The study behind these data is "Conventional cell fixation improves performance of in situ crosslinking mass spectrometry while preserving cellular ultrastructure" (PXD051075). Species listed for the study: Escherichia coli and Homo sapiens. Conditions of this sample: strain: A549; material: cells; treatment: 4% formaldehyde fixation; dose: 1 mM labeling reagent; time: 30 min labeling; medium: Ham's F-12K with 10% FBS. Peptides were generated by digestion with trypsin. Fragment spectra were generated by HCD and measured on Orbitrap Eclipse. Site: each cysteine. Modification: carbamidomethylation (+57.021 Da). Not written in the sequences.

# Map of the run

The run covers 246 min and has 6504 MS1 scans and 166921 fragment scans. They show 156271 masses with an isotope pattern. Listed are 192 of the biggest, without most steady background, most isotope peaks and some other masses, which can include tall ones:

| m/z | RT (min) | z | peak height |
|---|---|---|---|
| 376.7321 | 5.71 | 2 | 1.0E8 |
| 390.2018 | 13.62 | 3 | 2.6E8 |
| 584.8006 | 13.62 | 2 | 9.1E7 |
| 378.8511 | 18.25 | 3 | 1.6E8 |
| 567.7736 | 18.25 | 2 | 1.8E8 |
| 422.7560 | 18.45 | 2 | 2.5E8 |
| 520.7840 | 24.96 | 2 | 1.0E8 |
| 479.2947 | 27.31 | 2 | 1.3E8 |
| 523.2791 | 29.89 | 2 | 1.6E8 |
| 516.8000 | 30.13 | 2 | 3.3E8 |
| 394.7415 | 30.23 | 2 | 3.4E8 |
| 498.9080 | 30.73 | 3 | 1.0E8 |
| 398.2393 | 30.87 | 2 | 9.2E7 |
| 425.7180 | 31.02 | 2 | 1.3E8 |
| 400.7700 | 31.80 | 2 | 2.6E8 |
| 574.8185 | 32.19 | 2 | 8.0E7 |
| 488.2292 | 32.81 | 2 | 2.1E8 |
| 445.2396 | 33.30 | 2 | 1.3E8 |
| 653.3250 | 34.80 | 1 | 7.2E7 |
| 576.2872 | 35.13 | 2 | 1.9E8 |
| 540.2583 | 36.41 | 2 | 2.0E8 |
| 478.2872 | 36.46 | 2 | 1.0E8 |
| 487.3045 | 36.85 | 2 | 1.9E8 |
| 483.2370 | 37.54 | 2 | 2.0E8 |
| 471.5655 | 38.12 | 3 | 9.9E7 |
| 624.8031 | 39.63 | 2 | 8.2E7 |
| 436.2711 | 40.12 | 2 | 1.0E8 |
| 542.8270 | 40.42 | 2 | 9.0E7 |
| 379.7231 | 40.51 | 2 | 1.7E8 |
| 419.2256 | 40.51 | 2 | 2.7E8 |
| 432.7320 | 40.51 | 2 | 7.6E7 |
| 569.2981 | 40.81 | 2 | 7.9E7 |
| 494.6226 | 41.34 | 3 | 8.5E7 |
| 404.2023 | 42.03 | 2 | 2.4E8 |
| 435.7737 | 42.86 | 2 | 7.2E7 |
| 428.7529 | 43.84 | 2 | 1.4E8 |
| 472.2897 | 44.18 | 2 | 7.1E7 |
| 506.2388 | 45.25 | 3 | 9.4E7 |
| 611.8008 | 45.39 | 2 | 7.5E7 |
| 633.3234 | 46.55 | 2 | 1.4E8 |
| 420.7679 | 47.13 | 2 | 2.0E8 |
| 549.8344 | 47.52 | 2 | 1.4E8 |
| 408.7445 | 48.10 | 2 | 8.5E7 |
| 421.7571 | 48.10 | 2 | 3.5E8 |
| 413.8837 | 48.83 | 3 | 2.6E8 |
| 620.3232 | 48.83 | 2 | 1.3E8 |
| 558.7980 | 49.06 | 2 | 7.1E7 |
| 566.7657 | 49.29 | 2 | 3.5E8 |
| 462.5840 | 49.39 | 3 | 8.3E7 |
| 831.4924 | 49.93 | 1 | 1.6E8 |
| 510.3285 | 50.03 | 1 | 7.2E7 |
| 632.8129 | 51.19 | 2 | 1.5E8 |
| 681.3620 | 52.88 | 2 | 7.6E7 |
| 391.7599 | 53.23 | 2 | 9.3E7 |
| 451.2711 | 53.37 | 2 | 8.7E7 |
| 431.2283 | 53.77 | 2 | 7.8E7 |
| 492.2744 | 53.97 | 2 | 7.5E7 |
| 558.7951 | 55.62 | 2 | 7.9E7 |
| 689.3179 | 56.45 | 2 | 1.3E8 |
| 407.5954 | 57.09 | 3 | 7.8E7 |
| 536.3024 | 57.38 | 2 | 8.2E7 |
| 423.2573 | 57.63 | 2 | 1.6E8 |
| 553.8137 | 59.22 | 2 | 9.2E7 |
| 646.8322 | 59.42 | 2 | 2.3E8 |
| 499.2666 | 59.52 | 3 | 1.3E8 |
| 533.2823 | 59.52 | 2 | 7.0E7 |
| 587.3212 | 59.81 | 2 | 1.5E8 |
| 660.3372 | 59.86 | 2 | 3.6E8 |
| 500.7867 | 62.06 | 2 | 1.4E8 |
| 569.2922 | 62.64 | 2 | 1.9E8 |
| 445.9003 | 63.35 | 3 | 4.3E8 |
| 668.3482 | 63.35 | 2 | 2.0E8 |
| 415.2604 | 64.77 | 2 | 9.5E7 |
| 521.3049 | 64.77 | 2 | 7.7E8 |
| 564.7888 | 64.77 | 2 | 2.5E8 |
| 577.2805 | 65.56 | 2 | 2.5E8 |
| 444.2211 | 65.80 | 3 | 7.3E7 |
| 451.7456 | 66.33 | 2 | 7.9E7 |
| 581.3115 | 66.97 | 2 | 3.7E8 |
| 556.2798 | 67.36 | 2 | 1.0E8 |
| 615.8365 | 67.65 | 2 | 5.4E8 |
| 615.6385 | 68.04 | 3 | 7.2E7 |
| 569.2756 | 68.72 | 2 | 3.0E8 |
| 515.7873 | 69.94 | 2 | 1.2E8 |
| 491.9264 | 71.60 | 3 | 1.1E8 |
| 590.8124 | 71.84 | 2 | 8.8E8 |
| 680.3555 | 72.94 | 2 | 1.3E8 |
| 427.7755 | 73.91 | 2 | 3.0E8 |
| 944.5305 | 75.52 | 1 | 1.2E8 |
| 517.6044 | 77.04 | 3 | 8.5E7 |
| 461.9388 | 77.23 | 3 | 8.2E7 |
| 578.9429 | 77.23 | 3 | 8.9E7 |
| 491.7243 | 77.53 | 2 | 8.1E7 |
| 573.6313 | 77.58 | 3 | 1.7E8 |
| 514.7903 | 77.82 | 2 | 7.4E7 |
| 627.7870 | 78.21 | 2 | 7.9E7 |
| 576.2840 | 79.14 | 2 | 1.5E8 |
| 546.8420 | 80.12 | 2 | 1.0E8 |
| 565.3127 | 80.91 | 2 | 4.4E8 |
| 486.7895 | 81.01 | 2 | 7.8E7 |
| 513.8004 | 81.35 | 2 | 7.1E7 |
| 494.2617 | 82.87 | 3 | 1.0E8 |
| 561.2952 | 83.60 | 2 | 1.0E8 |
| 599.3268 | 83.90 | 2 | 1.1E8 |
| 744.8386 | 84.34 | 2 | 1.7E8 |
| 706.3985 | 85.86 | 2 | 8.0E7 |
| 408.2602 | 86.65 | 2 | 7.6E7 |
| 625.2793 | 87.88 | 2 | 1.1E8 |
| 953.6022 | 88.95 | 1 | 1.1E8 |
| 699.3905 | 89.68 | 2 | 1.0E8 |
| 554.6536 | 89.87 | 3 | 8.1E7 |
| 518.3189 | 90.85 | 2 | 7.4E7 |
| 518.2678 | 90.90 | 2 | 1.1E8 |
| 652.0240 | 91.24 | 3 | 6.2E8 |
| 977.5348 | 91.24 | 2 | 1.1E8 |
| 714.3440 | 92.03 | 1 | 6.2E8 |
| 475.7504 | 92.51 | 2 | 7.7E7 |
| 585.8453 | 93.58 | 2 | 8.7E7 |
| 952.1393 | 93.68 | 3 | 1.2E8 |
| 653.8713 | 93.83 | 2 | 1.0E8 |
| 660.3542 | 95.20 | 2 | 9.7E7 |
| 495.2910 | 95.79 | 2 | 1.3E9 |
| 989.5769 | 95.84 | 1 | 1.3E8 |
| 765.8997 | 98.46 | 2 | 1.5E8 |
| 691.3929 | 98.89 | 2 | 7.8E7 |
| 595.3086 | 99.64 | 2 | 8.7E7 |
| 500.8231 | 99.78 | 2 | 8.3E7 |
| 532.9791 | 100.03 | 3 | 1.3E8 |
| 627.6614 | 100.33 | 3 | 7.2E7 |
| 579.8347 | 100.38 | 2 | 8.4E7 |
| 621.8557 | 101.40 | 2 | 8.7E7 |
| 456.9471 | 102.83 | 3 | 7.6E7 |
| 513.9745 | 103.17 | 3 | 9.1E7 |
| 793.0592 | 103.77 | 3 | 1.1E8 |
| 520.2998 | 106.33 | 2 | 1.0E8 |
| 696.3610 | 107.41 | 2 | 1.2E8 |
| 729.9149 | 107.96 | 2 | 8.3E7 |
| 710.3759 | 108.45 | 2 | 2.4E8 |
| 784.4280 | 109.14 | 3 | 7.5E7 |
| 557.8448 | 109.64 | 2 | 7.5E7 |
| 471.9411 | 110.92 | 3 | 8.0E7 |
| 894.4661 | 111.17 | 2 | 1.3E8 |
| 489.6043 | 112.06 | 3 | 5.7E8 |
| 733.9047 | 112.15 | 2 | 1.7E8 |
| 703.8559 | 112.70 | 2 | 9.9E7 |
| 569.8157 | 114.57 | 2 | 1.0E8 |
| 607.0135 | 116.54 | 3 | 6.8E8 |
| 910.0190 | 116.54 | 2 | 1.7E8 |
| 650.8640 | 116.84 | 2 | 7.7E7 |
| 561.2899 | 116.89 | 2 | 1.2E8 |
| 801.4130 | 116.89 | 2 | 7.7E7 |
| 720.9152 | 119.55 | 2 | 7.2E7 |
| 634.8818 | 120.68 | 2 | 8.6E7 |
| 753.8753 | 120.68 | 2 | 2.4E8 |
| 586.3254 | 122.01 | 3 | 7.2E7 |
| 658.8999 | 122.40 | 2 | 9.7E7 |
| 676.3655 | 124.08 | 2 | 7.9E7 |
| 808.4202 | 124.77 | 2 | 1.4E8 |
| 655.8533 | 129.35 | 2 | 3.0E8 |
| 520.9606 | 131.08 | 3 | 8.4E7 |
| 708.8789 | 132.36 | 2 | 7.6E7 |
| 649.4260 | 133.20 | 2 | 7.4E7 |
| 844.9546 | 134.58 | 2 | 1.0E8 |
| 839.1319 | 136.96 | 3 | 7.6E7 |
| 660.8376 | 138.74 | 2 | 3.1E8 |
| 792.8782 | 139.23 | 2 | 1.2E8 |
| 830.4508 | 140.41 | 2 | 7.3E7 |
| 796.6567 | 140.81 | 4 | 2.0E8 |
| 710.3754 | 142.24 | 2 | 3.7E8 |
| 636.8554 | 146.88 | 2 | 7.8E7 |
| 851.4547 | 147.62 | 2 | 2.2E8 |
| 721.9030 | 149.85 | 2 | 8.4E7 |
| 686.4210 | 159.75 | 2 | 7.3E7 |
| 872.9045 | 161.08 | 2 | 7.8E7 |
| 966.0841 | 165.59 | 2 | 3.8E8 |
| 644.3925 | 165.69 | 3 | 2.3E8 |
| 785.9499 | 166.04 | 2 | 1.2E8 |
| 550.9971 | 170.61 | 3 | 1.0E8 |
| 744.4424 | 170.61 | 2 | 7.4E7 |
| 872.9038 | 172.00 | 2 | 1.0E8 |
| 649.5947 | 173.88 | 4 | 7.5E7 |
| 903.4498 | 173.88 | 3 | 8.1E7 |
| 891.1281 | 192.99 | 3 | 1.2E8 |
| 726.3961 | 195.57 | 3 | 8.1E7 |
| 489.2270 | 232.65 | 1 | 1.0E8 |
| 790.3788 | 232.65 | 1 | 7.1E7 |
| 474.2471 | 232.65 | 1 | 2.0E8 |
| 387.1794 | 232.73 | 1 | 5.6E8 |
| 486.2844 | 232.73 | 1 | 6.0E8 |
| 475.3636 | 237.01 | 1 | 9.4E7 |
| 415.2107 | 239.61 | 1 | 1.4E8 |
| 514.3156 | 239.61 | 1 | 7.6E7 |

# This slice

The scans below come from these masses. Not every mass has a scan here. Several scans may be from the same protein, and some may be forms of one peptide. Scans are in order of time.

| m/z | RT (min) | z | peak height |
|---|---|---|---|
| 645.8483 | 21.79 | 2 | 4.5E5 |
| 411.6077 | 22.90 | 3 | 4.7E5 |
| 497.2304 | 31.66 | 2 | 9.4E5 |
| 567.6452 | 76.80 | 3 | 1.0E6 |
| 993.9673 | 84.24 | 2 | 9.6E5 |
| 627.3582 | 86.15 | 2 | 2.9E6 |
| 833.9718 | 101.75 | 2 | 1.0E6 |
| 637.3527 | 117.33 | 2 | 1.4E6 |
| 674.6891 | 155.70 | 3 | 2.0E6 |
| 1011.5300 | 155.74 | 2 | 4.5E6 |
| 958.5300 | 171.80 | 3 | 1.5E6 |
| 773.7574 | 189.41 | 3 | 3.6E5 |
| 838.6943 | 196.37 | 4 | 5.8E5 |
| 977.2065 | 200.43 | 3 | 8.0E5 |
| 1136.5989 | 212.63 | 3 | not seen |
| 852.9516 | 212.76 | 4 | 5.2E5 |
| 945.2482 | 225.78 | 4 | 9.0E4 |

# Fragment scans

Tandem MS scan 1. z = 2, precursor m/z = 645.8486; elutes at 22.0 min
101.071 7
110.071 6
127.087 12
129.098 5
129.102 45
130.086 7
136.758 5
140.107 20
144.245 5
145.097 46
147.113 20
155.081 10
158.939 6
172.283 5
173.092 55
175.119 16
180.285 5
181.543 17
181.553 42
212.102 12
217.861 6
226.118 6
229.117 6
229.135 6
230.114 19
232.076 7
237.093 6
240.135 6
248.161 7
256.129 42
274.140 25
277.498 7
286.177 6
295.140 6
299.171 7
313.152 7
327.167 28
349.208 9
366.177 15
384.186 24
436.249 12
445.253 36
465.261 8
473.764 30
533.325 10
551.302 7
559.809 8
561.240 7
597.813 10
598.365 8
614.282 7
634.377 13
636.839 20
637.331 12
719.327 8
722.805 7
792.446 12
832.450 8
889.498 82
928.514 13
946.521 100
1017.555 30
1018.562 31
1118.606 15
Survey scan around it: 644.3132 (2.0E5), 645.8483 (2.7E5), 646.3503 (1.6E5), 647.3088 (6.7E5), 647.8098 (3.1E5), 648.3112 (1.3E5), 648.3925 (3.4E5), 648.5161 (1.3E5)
Fragment matches:
- y1 +K, 147.113
- y2 +T, 248.161
- y3 +T, 349.208
- y4 +K(+56.03), 533.325
- y5 +T, 634.377
- y7 +GT, 792.446
- y8 +P, 889.498
- y8^2+, 445.253
- y9 +G, 946.521
- y9^2+, 473.764
- y10 +A, 1017.555
- y11 +T, 1118.606
- y11^2+, 559.809
- b2 +TA, 173.092
- b3 +T, 274.140
- y1-18, 129.102
- y1-17, 130.086
- y8-18^2+, 436.249
- y9-18, 928.514
- b2-18, 155.081
- b3-18, 256.129
- b4-18, 327.167
- b5-18, 384.186
- a2, 145.097
- p-18^2+, 636.839
- p-17^2+, 637.331
- int GPG, 212.102
- int AGP, 226.118
- int TAG, 230.114
- int TK(+56.03), 286.177
- int GPGT, 313.152
- y10 isotope, 1018.562
Top hit: TATAGPGTTK(+56.03)TTK
Posterior probability: 90%
Not ruled out: none

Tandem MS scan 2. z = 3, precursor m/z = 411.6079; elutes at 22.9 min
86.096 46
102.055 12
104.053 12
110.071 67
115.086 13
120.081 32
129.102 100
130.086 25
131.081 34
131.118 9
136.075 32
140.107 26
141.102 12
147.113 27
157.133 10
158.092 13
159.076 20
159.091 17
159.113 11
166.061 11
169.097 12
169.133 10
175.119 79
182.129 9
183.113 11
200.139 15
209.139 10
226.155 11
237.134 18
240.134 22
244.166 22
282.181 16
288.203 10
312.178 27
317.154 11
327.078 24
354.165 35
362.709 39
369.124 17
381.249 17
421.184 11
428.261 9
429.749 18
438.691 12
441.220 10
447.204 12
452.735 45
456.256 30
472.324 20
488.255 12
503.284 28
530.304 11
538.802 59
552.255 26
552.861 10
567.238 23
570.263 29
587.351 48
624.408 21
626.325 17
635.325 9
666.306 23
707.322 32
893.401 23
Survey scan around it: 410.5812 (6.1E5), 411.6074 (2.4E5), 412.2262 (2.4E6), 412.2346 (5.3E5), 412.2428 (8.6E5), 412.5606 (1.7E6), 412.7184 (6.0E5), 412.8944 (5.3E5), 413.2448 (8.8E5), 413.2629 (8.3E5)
Fragment matches:
- y1 +K, 147.113
- y2 +P, 244.166
- y5 +PK(+56.03)V, 624.408
- y10^2+, 552.861
- b2 +KP, 226.155
- y1-18, 129.102
- y1-17, 130.086
- imm L/I, 86.096
Top hit: KPAALKPK(+56.03)VPK
Posterior probability: 25%
Not ruled out: K(+56.03)PAALKPKVPK (prob. 10%)
The peaks do not settle the modification site.

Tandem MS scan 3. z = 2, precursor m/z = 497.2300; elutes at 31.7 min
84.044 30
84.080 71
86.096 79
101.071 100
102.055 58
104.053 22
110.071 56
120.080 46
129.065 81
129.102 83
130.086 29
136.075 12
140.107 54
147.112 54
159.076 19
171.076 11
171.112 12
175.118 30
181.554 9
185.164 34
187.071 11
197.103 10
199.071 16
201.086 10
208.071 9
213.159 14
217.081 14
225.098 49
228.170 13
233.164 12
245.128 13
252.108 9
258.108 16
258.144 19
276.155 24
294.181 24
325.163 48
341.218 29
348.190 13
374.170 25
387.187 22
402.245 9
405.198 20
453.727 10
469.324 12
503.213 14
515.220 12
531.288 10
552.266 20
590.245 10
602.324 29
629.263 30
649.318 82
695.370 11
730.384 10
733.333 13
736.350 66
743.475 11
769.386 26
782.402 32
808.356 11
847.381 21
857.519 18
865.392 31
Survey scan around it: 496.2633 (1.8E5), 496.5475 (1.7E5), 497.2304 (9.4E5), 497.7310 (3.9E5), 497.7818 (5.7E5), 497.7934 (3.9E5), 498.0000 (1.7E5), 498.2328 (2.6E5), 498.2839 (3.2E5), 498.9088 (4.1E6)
Fragment matches:
- y1 +K, 147.112
- y2 +E, 276.155
- y3 +E, 405.198
- y4 +F, 552.266
- y5 +P, 649.318
- y5^2+, 325.163
- y6 +S, 736.350
- y7 +E, 865.392
- b2 +GA, 129.065
- b3 +E, 258.108
- y1-18, 129.102
- y1-17, 130.086
- y2-18, 258.144
- y3-18, 387.187
- y7-18, 847.381
- a2, 101.071
- int PFE, 374.170
- int PFEE, 503.213
- imm E-18, 84.044
- imm K-17, 84.080
- imm E, 102.055
- imm F, 120.080
Top hit: GAESPFEEK
Posterior probability: 99%
Not ruled out: none

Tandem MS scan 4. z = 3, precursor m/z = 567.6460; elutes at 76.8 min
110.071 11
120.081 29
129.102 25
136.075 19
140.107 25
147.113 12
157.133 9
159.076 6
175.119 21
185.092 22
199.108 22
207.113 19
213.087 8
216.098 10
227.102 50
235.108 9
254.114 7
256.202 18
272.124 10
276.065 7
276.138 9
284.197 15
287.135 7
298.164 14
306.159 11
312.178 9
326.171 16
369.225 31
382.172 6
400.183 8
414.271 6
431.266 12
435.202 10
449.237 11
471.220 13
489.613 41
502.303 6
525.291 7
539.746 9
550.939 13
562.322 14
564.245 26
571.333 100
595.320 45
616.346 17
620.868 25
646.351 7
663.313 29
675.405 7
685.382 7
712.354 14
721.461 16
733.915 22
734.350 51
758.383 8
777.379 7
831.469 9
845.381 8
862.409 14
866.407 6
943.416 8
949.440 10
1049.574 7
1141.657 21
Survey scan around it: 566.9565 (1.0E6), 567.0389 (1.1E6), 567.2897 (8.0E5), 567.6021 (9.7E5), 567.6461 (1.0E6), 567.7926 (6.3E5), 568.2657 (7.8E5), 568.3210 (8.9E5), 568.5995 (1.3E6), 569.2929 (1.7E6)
Fragment matches:
- y1 +R, 175.119
- y2 +H, 312.178
- y3 +H, 449.237
- y4 +L, 562.322
- y5 +I, 675.405
- y9, 1141.657
- y9^2+, 571.333
- y10^2+ +V, 620.868
- y11^2+ +E, 685.382
- y12^2+ +P, 733.915
- y12^3+, 489.613
- b2 +FS, 235.108
- a2, 207.113
- int PEV, 326.171
- imm H, 110.071
- imm F, 120.081
Top hit: FSPEVPGQK(+56.03)ILHHR
Posterior probability: 85%
Not ruled out: none

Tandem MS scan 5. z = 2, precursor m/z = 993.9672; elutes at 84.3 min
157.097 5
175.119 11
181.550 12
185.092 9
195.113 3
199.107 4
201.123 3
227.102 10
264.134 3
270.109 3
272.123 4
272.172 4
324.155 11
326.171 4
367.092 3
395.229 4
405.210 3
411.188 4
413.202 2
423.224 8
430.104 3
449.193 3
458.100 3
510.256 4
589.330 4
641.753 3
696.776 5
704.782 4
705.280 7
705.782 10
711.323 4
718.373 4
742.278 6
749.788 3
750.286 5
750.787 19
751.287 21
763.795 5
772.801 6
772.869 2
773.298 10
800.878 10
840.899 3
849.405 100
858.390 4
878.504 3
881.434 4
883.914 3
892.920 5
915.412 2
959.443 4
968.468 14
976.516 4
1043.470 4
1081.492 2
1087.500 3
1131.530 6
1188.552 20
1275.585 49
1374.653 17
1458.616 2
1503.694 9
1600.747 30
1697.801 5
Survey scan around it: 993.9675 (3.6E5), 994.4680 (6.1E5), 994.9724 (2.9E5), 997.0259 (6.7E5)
Fragment matches:
- y1 +R, 175.119
- y3 +TE, 405.210
- y4 +K(+56.03), 589.330
- y5 +E, 718.373
- y6 +Y, 881.434
- y7 +S, 968.468
- y8 +Y, 1131.530
- y9 +G, 1188.552
- y10 +S, 1275.585
- y11 +V, 1374.653
- y12 +E, 1503.694
- y13 +P, 1600.747
- y13^2+, 800.878
- y14 +P, 1697.801
- y14^2+, 849.405
- y15^2+ +S, 892.920
- y14-17^2+, 840.899
- y15-18^2+, 883.914
- b2-18, 185.092
- b3-18, 272.123
- int PP, 195.113
- int PE-28, 199.107
- int PE, 227.102
- int PPE, 324.155
- int PEV, 326.171
- int SPPE, 411.188
- int PEVS, 413.202
- int PPEV, 423.224
- int PPEVS, 510.256
Top hit: TTSPPEVSGYSYEK(+56.03)TER
Posterior probability: 90%
Not ruled out: none

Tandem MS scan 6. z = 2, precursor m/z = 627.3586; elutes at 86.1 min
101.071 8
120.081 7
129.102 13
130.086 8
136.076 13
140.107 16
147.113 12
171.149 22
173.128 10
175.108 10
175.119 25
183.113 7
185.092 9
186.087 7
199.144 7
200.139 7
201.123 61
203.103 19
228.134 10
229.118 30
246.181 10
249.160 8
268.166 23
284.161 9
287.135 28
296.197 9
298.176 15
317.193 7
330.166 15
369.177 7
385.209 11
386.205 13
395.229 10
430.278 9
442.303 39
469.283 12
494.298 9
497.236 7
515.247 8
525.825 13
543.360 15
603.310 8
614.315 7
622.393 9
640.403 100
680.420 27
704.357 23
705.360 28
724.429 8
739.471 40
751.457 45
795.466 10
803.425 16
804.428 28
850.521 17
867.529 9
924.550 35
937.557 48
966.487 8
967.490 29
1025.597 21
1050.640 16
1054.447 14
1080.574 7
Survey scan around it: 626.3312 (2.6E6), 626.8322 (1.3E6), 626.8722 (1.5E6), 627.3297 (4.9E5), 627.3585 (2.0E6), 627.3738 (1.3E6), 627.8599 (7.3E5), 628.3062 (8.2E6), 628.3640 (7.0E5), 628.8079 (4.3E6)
Fragment matches:
- y1 +K, 147.113
- y2 +V, 246.181
- y4 +PV, 442.303
- y6 +PT, 640.403
- y7 +V, 739.471
- y8 +Q, 867.529
- y9 +G, 924.550
- y10 +T, 1025.597
- b2 +DL, 229.118
- b3 +T, 330.166
- b5 +GQ, 515.247
- b6 +V, 614.315
- y1-18, 129.102
- y1-17, 130.086
- y6-18, 622.393
- b4-18, 369.177
- b5-18, 497.236
- a2, 201.123
- int TGQ, 287.135
- int PVV, 296.197
- int VPT, 298.176
- int TGQV, 386.205
- int VPTP, 395.229
- int PTPVV, 494.298
- imm Q, 101.071
Top hit: DLTGQVPTPVVK
Posterior probability: 99%
Not ruled out: none
Apparently also in the isolation window: TTISVAHLLAAR, 2+, precursor 626.87. Ions: y1 175.119, b2 203.103, y3 317.193, y4 430.278, y5 543.360, y6 680.420, y7 751.457, y8 850.521, y9 937.557, y10 1050.640

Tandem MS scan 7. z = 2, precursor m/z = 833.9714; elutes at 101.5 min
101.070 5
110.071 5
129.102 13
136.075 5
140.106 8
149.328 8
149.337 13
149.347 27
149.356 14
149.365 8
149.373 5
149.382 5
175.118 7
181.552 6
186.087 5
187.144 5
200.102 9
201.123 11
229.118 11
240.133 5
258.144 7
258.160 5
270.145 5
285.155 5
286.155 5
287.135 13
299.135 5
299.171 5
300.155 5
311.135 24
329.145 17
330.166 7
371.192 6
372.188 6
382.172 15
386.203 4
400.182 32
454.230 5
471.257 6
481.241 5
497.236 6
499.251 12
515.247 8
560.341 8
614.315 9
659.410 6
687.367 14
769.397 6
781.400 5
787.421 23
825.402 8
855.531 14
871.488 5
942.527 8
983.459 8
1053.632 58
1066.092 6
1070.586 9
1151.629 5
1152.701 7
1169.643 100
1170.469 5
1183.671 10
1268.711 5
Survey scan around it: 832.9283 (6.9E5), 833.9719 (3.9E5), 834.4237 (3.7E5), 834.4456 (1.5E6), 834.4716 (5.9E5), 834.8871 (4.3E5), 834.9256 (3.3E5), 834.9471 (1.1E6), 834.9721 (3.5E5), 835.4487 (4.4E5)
Relative to scan 6, the neutral mass is about 413.23 Da heavier. Recurring here: that scan's b2, b3, b5 and b6. Shifted by that mass: scan 6's y1 to 560.341 (y4 here), y2 to 659.410 (y5 here), y4 to 855.531 (y7 here), y6 to 1053.632 (y9 here), y7 to 1152.701 (y10 here).
Fragment matches:
- y4, 560.341
- y5 +V, 659.410
- y7 +PV, 855.531
- y9 +PT, 1053.632
- y10 +V, 1152.701
- b2 +DL, 229.118
- b3 +T, 330.166
- b5 +GQ, 515.247
- b6 +V, 614.315
- y1-18, 129.102
- b5-18, 497.236
- a2, 201.123
- int GQV, 285.155
- int TGQ, 287.135
- int TGQV, 386.203
- imm Q, 101.070
Top hit: DLTGQVPTPVVK(+56.03)QTK
Posterior probability: 85%
Not ruled out: none

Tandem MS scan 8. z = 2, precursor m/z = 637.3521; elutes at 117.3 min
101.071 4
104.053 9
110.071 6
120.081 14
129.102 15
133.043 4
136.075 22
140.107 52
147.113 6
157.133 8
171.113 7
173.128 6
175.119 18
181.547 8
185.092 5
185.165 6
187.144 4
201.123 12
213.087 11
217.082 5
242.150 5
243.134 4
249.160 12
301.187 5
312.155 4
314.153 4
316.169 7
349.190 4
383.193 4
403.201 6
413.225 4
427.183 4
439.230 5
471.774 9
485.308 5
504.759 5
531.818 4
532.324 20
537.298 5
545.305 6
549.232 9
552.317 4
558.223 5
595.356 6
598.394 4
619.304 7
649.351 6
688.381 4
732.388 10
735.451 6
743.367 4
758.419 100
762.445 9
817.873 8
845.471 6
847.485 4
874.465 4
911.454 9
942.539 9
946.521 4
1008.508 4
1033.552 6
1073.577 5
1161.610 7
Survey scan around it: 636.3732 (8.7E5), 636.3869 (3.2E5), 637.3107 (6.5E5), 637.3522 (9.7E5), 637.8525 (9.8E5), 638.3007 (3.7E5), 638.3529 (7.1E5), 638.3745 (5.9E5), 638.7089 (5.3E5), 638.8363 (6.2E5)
Fragment matches:
- y1 +R, 175.119
- y4 +PLF, 532.324
- y6 +PE, 758.419
- y7 +K(+56.03), 942.539
- y7^2+, 471.774
- y8 +M, 1073.577
- y8^2+, 537.298
- b2 +LS, 201.123
- b3-18, 314.153
- a2, 173.128
- int SMK(+56.03), 403.201
- imm M, 104.053
- imm F, 120.081
Top hit: LSMK(+56.03)PEPLFR
Posterior probability: 90%
Not ruled out: none

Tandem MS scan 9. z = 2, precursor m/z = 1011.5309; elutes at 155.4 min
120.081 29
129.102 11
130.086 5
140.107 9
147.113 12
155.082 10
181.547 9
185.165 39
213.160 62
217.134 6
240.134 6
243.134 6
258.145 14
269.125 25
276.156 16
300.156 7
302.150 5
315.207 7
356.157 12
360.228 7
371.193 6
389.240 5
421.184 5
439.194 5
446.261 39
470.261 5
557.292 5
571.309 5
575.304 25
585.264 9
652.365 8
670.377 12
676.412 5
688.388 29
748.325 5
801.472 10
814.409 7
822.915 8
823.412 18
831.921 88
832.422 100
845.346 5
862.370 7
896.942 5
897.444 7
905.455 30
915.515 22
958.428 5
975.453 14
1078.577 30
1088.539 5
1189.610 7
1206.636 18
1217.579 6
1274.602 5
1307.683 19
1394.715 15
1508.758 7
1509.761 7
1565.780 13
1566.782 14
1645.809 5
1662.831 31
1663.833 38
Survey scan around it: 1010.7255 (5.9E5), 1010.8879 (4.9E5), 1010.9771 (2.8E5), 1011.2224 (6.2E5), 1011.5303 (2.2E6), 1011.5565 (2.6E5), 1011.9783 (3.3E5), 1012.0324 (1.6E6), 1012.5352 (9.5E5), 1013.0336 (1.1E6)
Fragment matches:
- y1 +K, 147.113
- y2 +E, 276.156
- y3 +L, 389.240
- y4 +G, 446.261
- y5 +E, 575.304
- y6 +L, 688.388
- y7 +I, 801.472
- y8 +N, 915.515
- y9 +Y, 1078.577
- y10 +Q, 1206.636
- y11 +T, 1307.683
- y12 +S, 1394.715
- y13 +N, 1508.758
- y14 +G, 1565.780
- y15 +P, 1662.831
- y15^2+, 831.921
- y16^2+ +F, 905.455
- b2 +VL, 213.160
- b3 +F, 360.228
- y1-18, 129.102
- y1-17, 130.086
- y2-18, 258.145
- y5-18, 557.292
- y6-18, 670.377
- y10-17, 1189.610
- y15-17, 1645.809
- y15-18^2+, 822.915
- y15-17^2+, 823.412
- y16-17^2+, 896.942
- a2, 185.165
- int PG, 155.082
- int LE, 243.134
- int PGN, 269.125
- int LEG, 300.156
- int FPG, 302.150
- int PGNS, 356.157
- int NILE, 470.261
- int PGNSTQ, 585.264
- imm F, 120.081
- y15^2+ isotope, 832.422
- y16-17^2+ isotope, 897.444
- y13 isotope, 1509.761
- y14 isotope, 1566.782
- y15 isotope, 1663.833
Top hit: VLFPGNSTQYNILEGLEK
Posterior probability: 99%
Not ruled out: none

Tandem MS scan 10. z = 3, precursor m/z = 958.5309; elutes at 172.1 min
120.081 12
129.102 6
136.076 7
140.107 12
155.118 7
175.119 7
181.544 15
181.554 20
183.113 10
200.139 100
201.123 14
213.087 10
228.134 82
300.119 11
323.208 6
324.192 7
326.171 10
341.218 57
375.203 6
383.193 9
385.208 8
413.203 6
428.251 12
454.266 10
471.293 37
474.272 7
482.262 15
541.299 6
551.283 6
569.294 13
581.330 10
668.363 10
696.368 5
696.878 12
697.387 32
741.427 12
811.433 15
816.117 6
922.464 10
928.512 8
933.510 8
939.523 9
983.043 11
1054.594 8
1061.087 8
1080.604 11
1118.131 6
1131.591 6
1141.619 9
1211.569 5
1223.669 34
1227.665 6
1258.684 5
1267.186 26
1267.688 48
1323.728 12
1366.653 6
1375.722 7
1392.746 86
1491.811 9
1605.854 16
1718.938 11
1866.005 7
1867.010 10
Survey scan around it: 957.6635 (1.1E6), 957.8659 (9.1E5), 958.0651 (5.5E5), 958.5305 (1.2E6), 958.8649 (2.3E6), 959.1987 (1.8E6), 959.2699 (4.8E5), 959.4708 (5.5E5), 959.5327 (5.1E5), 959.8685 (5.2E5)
Fragment matches:
- y4, 471.293
- y6 +PE, 697.387
- y7 +N, 811.433
- y8 +K, 939.523
- y12, 1392.746
- y12^2+, 696.878
- y13 +V, 1491.811
- y14 +N, 1605.854
- y15 +L, 1718.938
- y16 +F, 1866.005
- y16^2+, 933.510
- y17^2+ +V, 983.043
- y19^2+ +GV, 1061.087
- y22^2+ +PDL, 1223.669
- y23^2+ +S, 1267.186
- y24^2+ +I, 1323.728
- b2 +NL, 228.134
- b3 +I, 341.218
- b4 +S, 428.251
- y1-18, 129.102
- y4-17, 454.266
- y12-17, 1375.722
- y23-17^2+, 1258.684
- b3-18, 323.208
- b3-17, 324.192
- a2, 200.139
- int IS-18, 183.113
- int IS, 201.123
- int PD, 213.087
- int SPD, 300.119
- int PDL, 326.171
- int FLN, 375.203
- int PDLG, 383.193
- int DLGV, 385.208
- int ISPD, 413.203
- int VFLN, 474.272
- int PDLGV, 482.262
- int PEPNI, 551.283
- int PDLGVV, 581.330
- int PENLKN, 696.368
- imm F, 120.081
- y23^2+ isotope, 1267.688
- y16 isotope, 1867.010
Top hit: NLISPDLGVVFLNVPENLKNPEPNIK
Posterior probability: 99%
Not ruled out: none

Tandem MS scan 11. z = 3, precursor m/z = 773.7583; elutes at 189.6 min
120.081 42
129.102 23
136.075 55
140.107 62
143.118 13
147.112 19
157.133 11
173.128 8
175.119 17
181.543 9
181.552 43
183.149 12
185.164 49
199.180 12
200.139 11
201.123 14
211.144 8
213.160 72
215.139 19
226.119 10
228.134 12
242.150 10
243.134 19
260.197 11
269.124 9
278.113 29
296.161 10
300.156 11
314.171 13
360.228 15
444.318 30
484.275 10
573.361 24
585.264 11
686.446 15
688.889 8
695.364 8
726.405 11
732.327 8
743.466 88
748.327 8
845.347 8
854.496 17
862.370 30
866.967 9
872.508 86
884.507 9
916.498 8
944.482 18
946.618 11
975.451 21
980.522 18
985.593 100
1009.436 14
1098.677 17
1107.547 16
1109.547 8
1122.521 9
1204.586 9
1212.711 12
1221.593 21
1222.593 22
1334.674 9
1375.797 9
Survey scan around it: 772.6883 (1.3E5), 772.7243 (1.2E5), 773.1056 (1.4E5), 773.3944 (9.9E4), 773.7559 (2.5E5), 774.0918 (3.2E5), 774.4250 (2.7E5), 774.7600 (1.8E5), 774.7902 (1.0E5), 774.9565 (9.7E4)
Against scan 9, the neutral mass is about 297.21 Da heavier. Shared peaks include scan 9's b2, b3 and y1. Shifted by that mass: that scan's y2 to 573.361 (y4 here), y3 to 686.446 (y5 here), y4 to 743.466 (y6 here), y5 to 872.508 (y7 here), y6 to 985.593 (y8 here).
Fragment matches:
- y1 +K, 147.112
- y2 +L, 260.197
- y3 +K(+56.03), 444.318
- y4 +E, 573.361
- y5 +L, 686.446
- y6 +G, 743.466
- y7 +E, 872.508
- y8 +L, 985.593
- y9 +I, 1098.677
- y10 +N, 1212.711
- y17^2+, 980.522
- b2 +VL, 213.160
- b3 +F, 360.228
- b9, 944.482
- b10 +Y, 1107.547
- b11 +N, 1221.593
- b12 +I, 1334.674
- y1-18, 129.102
- y7-18, 854.496
- a2, 185.164
- int NI-28, 200.139
- int LE-28, 215.139
- int NI, 228.134
- int LE, 243.134
- int PGN, 269.124
- int YN, 278.113
- int EK(+56.03)-18, 296.161
- int LEG, 300.156
- int EK(+56.03), 314.171
- int GLEK(+56.03), 484.275
- int PGNSTQ, 585.264
- imm F, 120.081
- imm Y, 136.075
- b11 isotope, 1222.593
Top hit: VLFPGNSTQYNILEGLEK(+56.03)LK
Posterior probability: 90%
Not ruled out: none

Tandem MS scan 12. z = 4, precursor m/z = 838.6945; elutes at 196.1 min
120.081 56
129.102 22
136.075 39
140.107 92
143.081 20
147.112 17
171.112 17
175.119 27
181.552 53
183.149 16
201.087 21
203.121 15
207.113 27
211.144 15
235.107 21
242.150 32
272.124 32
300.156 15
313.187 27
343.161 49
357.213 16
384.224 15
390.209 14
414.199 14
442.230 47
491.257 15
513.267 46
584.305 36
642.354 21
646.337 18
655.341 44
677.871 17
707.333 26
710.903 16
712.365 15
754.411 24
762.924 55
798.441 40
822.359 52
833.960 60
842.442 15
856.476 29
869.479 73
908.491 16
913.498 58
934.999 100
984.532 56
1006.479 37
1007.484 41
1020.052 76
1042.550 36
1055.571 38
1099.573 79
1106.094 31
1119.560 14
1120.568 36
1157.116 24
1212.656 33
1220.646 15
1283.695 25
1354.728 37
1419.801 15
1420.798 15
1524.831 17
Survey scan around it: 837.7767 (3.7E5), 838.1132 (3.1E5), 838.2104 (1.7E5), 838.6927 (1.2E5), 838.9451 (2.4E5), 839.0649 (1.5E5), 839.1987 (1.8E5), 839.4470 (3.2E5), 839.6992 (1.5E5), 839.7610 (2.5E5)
Fragment matches:
- y1 +R, 175.119
- y9, 1042.550
- y10 +G, 1099.573
- y11 +I, 1212.656
- y12 +A, 1283.695
- y12^2+, 642.354
- y13 +A, 1354.728
- y13^2+, 677.871
- y15 +GI, 1524.831
- y15^2+, 762.924
- y16^2+ +A, 798.441
- y17^2+ +A, 833.960
- y18^2+ +A, 869.479
- y19^2+ +M, 934.999
- y20^2+ +V, 984.532
- y21^2+ +A, 1020.052
- y22^2+ +A, 1055.571
- y23^2+ +T, 1106.094
- y26^2+ +GAT, 1220.646
- b2 +AA, 143.081
- b3 +E, 272.124
- b4 +A, 343.161
- b5 +V, 442.230
- b6 +A, 513.267
- b7 +A, 584.305
- b8 +A, 655.341
- b9 +V, 754.411
- int AV, 171.112
- int AE, 201.087
- int AVA, 242.150
- int EAV, 300.156
- int AVAA, 313.187
Top hit: AAEAVAAAVGTGATTAAVMAAAGIAAIGPAKELEAER
Posterior probability: 99%
Not ruled out: none

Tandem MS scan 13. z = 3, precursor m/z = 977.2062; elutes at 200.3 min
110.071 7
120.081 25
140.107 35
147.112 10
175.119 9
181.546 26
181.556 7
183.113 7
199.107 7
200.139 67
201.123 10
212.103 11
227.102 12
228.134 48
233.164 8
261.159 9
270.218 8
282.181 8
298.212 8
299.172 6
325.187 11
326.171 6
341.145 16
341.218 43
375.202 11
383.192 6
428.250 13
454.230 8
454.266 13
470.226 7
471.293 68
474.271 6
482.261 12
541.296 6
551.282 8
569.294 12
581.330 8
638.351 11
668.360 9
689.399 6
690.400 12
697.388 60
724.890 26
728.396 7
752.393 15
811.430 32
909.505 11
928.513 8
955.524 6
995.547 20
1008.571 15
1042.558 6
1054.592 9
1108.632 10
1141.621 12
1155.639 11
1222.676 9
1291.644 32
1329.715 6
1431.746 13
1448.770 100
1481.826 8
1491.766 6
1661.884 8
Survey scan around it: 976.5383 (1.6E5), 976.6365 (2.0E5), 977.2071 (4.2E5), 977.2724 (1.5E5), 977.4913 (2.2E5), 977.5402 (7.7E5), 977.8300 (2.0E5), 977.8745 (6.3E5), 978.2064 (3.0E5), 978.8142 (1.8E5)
Against scan 10, the neutral mass is about 56.03 Da heavier. Recurring here: scan 10's b2, b3, b4, y4, y6 and y7. Shifted by that mass, divided by the ion's charge: scan 10's y8 to 995.547, y12 to 1448.770, y12^2+ to 724.890, y14 to 1661.884.
Fragment matches:
- y1 +K, 147.112
- y4 +PNI, 471.293
- y6 +PE, 697.388
- y7 +N, 811.430
- y8 +K(+56.03), 995.547
- y9 +L, 1108.632
- y10 +N, 1222.676
- y12 +PE, 1448.770
- y12^2+, 724.890
- y14 +NV, 1661.884
- b2 +NL, 228.134
- b3 +I, 341.218
- b4 +S, 428.250
- b9, 909.505
- b10 +V, 1008.571
- b11 +F, 1155.639
- b14 +LNV, 1481.826
- y4-17, 454.266
- y12-17, 1431.746
- a2, 200.139
- int IS-18, 183.113
- int PE-28, 199.107
- int IS, 201.123
- int NP, 212.103
- int PE, 227.102
- int FL-28, 233.164
- int FL, 261.159
- int LK(+56.03)-28, 270.218
- int LK(+56.03), 298.212
- int K(+56.03)N, 299.172
- int PNI, 325.187
- int PDL, 326.171
- int PEN, 341.145
- int FLN, 375.202
- int PDLG, 383.192
- int PENL, 454.230
- int VFLN, 474.271
- int PDLGV, 482.261
- int ENLK(+56.03), 541.296
- int PEPNI, 551.282
- int PDLGVV, 581.330
- int PENLK(+56.03), 638.351
- int PENLK(+56.03)N, 752.393
- imm F, 120.081
Top hit: NLISPDLGVVFLNVPENLK(+56.03)NPEPNIK
Posterior probability: 90%
Not ruled out: none

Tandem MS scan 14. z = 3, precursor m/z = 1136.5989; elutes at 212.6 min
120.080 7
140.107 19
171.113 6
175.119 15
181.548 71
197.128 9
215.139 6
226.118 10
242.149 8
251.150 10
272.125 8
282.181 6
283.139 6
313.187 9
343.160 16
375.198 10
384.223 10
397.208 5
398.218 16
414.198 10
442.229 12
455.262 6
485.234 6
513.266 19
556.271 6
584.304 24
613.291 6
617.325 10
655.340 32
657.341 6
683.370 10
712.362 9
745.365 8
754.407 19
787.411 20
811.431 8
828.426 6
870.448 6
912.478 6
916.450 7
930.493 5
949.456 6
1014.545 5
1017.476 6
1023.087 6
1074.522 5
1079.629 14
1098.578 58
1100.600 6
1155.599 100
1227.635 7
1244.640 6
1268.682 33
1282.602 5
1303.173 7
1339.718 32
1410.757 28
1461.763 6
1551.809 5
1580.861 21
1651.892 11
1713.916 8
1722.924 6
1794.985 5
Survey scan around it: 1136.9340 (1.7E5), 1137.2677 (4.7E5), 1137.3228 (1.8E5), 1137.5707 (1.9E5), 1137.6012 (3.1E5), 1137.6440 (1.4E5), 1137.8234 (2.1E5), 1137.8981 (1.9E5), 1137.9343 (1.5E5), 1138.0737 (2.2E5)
Compared with scan 12, this peptide measures about 56.03 Da heavier. Recurring here: that scan's b3, b4, b5, b6, b7, b8, b9 and y1. Moved by the same mass: that scan's y9 to 1098.578, y10 to 1155.599, y11 to 1268.682, y12 to 1339.718, y13 to 1410.757.
Fragment matches:
- y1 +R, 175.119
- y3 +AE, 375.198
- y5 +LE, 617.325
- y7 +K(+56.03)E, 930.493
- y9 +PA, 1098.578
- y10 +G, 1155.599
- y11 +I, 1268.682
- y12 +A, 1339.718
- y13 +A, 1410.757
- y15 +GI, 1580.861
- y16 +A, 1651.892
- y17 +A, 1722.924
- b3 +AAE, 272.125
- b4 +A, 343.160
- b5 +V, 442.229
- b6 +A, 513.266
- b7 +A, 584.304
- b8 +A, 655.340
- b9 +V, 754.407
- b10 +G, 811.431
- b11 +T, 912.478
- int AV, 171.113
- int GPA, 226.118
- int AVA, 242.149
- int AVAA, 313.187
Top hit: AAEAVAAAVGTGATTAAVMAAAGIAAIGPAK(+56.03)ELEAER
Posterior probability: 90%
Not ruled out: none

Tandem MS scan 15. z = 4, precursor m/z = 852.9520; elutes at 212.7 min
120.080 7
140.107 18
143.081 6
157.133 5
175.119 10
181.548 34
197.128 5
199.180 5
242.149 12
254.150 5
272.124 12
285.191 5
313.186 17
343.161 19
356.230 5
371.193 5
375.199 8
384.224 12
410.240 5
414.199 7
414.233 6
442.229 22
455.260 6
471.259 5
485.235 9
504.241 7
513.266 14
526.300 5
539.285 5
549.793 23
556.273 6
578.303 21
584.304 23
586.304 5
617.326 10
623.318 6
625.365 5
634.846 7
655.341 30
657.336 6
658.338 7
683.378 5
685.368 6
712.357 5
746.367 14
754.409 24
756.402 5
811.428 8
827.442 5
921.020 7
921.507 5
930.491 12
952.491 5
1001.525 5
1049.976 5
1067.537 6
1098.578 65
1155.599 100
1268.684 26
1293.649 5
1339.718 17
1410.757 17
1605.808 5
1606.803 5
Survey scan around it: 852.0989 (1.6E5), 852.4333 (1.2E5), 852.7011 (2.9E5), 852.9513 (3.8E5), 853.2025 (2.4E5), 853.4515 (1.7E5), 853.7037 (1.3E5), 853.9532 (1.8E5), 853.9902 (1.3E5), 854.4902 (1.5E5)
Fragment matches:
- y1 +R, 175.119
- y3 +AE, 375.199
- y4 +E, 504.241
- y5 +L, 617.326
- y6 +E, 746.367
- y7 +K(+56.03), 930.491
- y8 +A, 1001.525
- y9 +P, 1098.578
- y9^2+, 549.793
- y10 +G, 1155.599
- y10^2+, 578.303
- y11 +I, 1268.684
- y11^2+, 634.846
- y12 +A, 1339.718
- y13 +A, 1410.757
- y23^3+, 756.402
- b2 +AA, 143.081
- b3 +E, 272.124
- b4 +A, 343.161
- b5 +V, 442.229
- b6 +A, 513.266
- b7 +A, 584.304
- b8 +A, 655.341
- b9 +V, 754.409
- b10 +G, 811.428
- a5, 414.233
- int AVA, 242.149
- int AVAA, 313.186
- int AEAV, 371.193
- int GPAK(+56.03), 410.240
Top hit: AAEAVAAAVGTGATTAAVMAAAGIAAIGPAK(+56.03)ELEAER selected as M+1
Posterior probability: 90%
Not ruled out: none

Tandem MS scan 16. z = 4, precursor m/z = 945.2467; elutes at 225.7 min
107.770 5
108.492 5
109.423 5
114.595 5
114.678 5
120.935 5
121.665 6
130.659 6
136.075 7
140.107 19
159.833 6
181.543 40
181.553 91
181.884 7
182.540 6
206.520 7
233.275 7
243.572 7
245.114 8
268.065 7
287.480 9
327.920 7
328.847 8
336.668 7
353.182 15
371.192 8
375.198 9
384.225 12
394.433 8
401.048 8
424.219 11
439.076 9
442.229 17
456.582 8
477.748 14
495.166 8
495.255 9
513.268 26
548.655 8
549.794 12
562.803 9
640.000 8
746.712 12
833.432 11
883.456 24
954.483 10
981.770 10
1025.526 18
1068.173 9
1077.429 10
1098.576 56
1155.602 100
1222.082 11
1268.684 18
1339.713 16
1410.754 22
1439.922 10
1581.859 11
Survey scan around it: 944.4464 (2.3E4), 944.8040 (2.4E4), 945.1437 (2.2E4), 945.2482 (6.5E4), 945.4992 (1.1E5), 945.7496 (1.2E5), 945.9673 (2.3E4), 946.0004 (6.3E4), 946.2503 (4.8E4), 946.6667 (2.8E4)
Fragment matches:
- y3 +AER, 375.198
- y9, 1098.576
- y9^2+, 549.794
- y10 +G, 1155.602
- y11 +I, 1268.684
- y12 +A, 1339.713
- y13 +A, 1410.754
- b3 +EGK(+56.03), 371.192
- b4 +A, 442.229
- b5 +A, 513.268
- b9, 883.456
- b10 +A, 954.483
- b10^2+, 477.748
- b11 +A, 1025.526
- b12^2+ +V, 562.803
- b3-18, 353.182
- b4-18, 424.219
- b5-18, 495.255
- b19-18^2+, 833.432
- int GK(+56.03)AA, 384.225
Top hit: EGK(+56.03)AAEAVAAAVGTGATTAAVMAAAGIAAIGPAK(+56.03)ELEAER
Posterior probability: 40%
Not ruled out: none

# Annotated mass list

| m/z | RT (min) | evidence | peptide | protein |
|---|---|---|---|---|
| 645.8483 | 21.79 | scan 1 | TATAGPGTTK(+56.03)TTK | MAP1B |
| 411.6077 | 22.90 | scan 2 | KPAALKPK(+56.03)VPK (only a guess) | MAP1B, if the peptide is right |
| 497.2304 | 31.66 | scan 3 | GAESPFEEK | MAP1B |
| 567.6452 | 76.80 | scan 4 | FSPEVPGQK(+56.03)ILHHR | MAP1B |
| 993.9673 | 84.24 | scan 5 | TTSPPEVSGYSYEK(+56.03)TER | MAP1B |
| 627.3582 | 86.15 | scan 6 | DLTGQVPTPVVK | MAP1B |
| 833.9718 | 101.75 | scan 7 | DLTGQVPTPVVK(+56.03)QTK | MAP1B |
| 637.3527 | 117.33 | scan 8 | LSMK(+56.03)PEPLFR | MAP1B |
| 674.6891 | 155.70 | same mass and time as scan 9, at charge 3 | VLFPGNSTQYNILEGLEK | MAP1B |
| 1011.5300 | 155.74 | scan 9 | VLFPGNSTQYNILEGLEK | MAP1B |
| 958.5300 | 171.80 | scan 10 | NLISPDLGVVFLNVPENLKNPEPNIK | MAP1B |
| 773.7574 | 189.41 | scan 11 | VLFPGNSTQYNILEGLEK(+56.03)LK | MAP1B |
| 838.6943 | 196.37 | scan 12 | AAEAVAAAVGTGATTAAVMAAAGIAAIGPAKELEAER | MAP1B |
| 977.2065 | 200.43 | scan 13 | NLISPDLGVVFLNVPENLK(+56.03)NPEPNIK | MAP1B |
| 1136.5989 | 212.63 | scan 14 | AAEAVAAAVGTGATTAAVMAAAGIAAIGPAK(+56.03)ELEAER | MAP1B |
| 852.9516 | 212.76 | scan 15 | AAEAVAAAVGTGATTAAVMAAAGIAAIGPAK(+56.03)ELEAER selected as M+1 | MAP1B |
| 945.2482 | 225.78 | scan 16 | EGK(+56.03)AAEAVAAAVGTGATTAAVMAAAGIAAIGPAK(+56.03)ELEAER (only a guess) | MAP1B, if the peptide is right |

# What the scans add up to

- Scans 1, 3, 4, 5, 6, 7, 8, 9, 10, 11, 12, 13, 14 and 15: 11 peptides of Microtubule-associated protein 1B (MAP1B, P46821). These scans cover residues 90-103, 348-373, 391-400, 487-506, 520-534, 791-827, 1424-1432, 1963-1979 and 2334-2346 of its 2468 residues. Scans 2 and 16 may belong here too.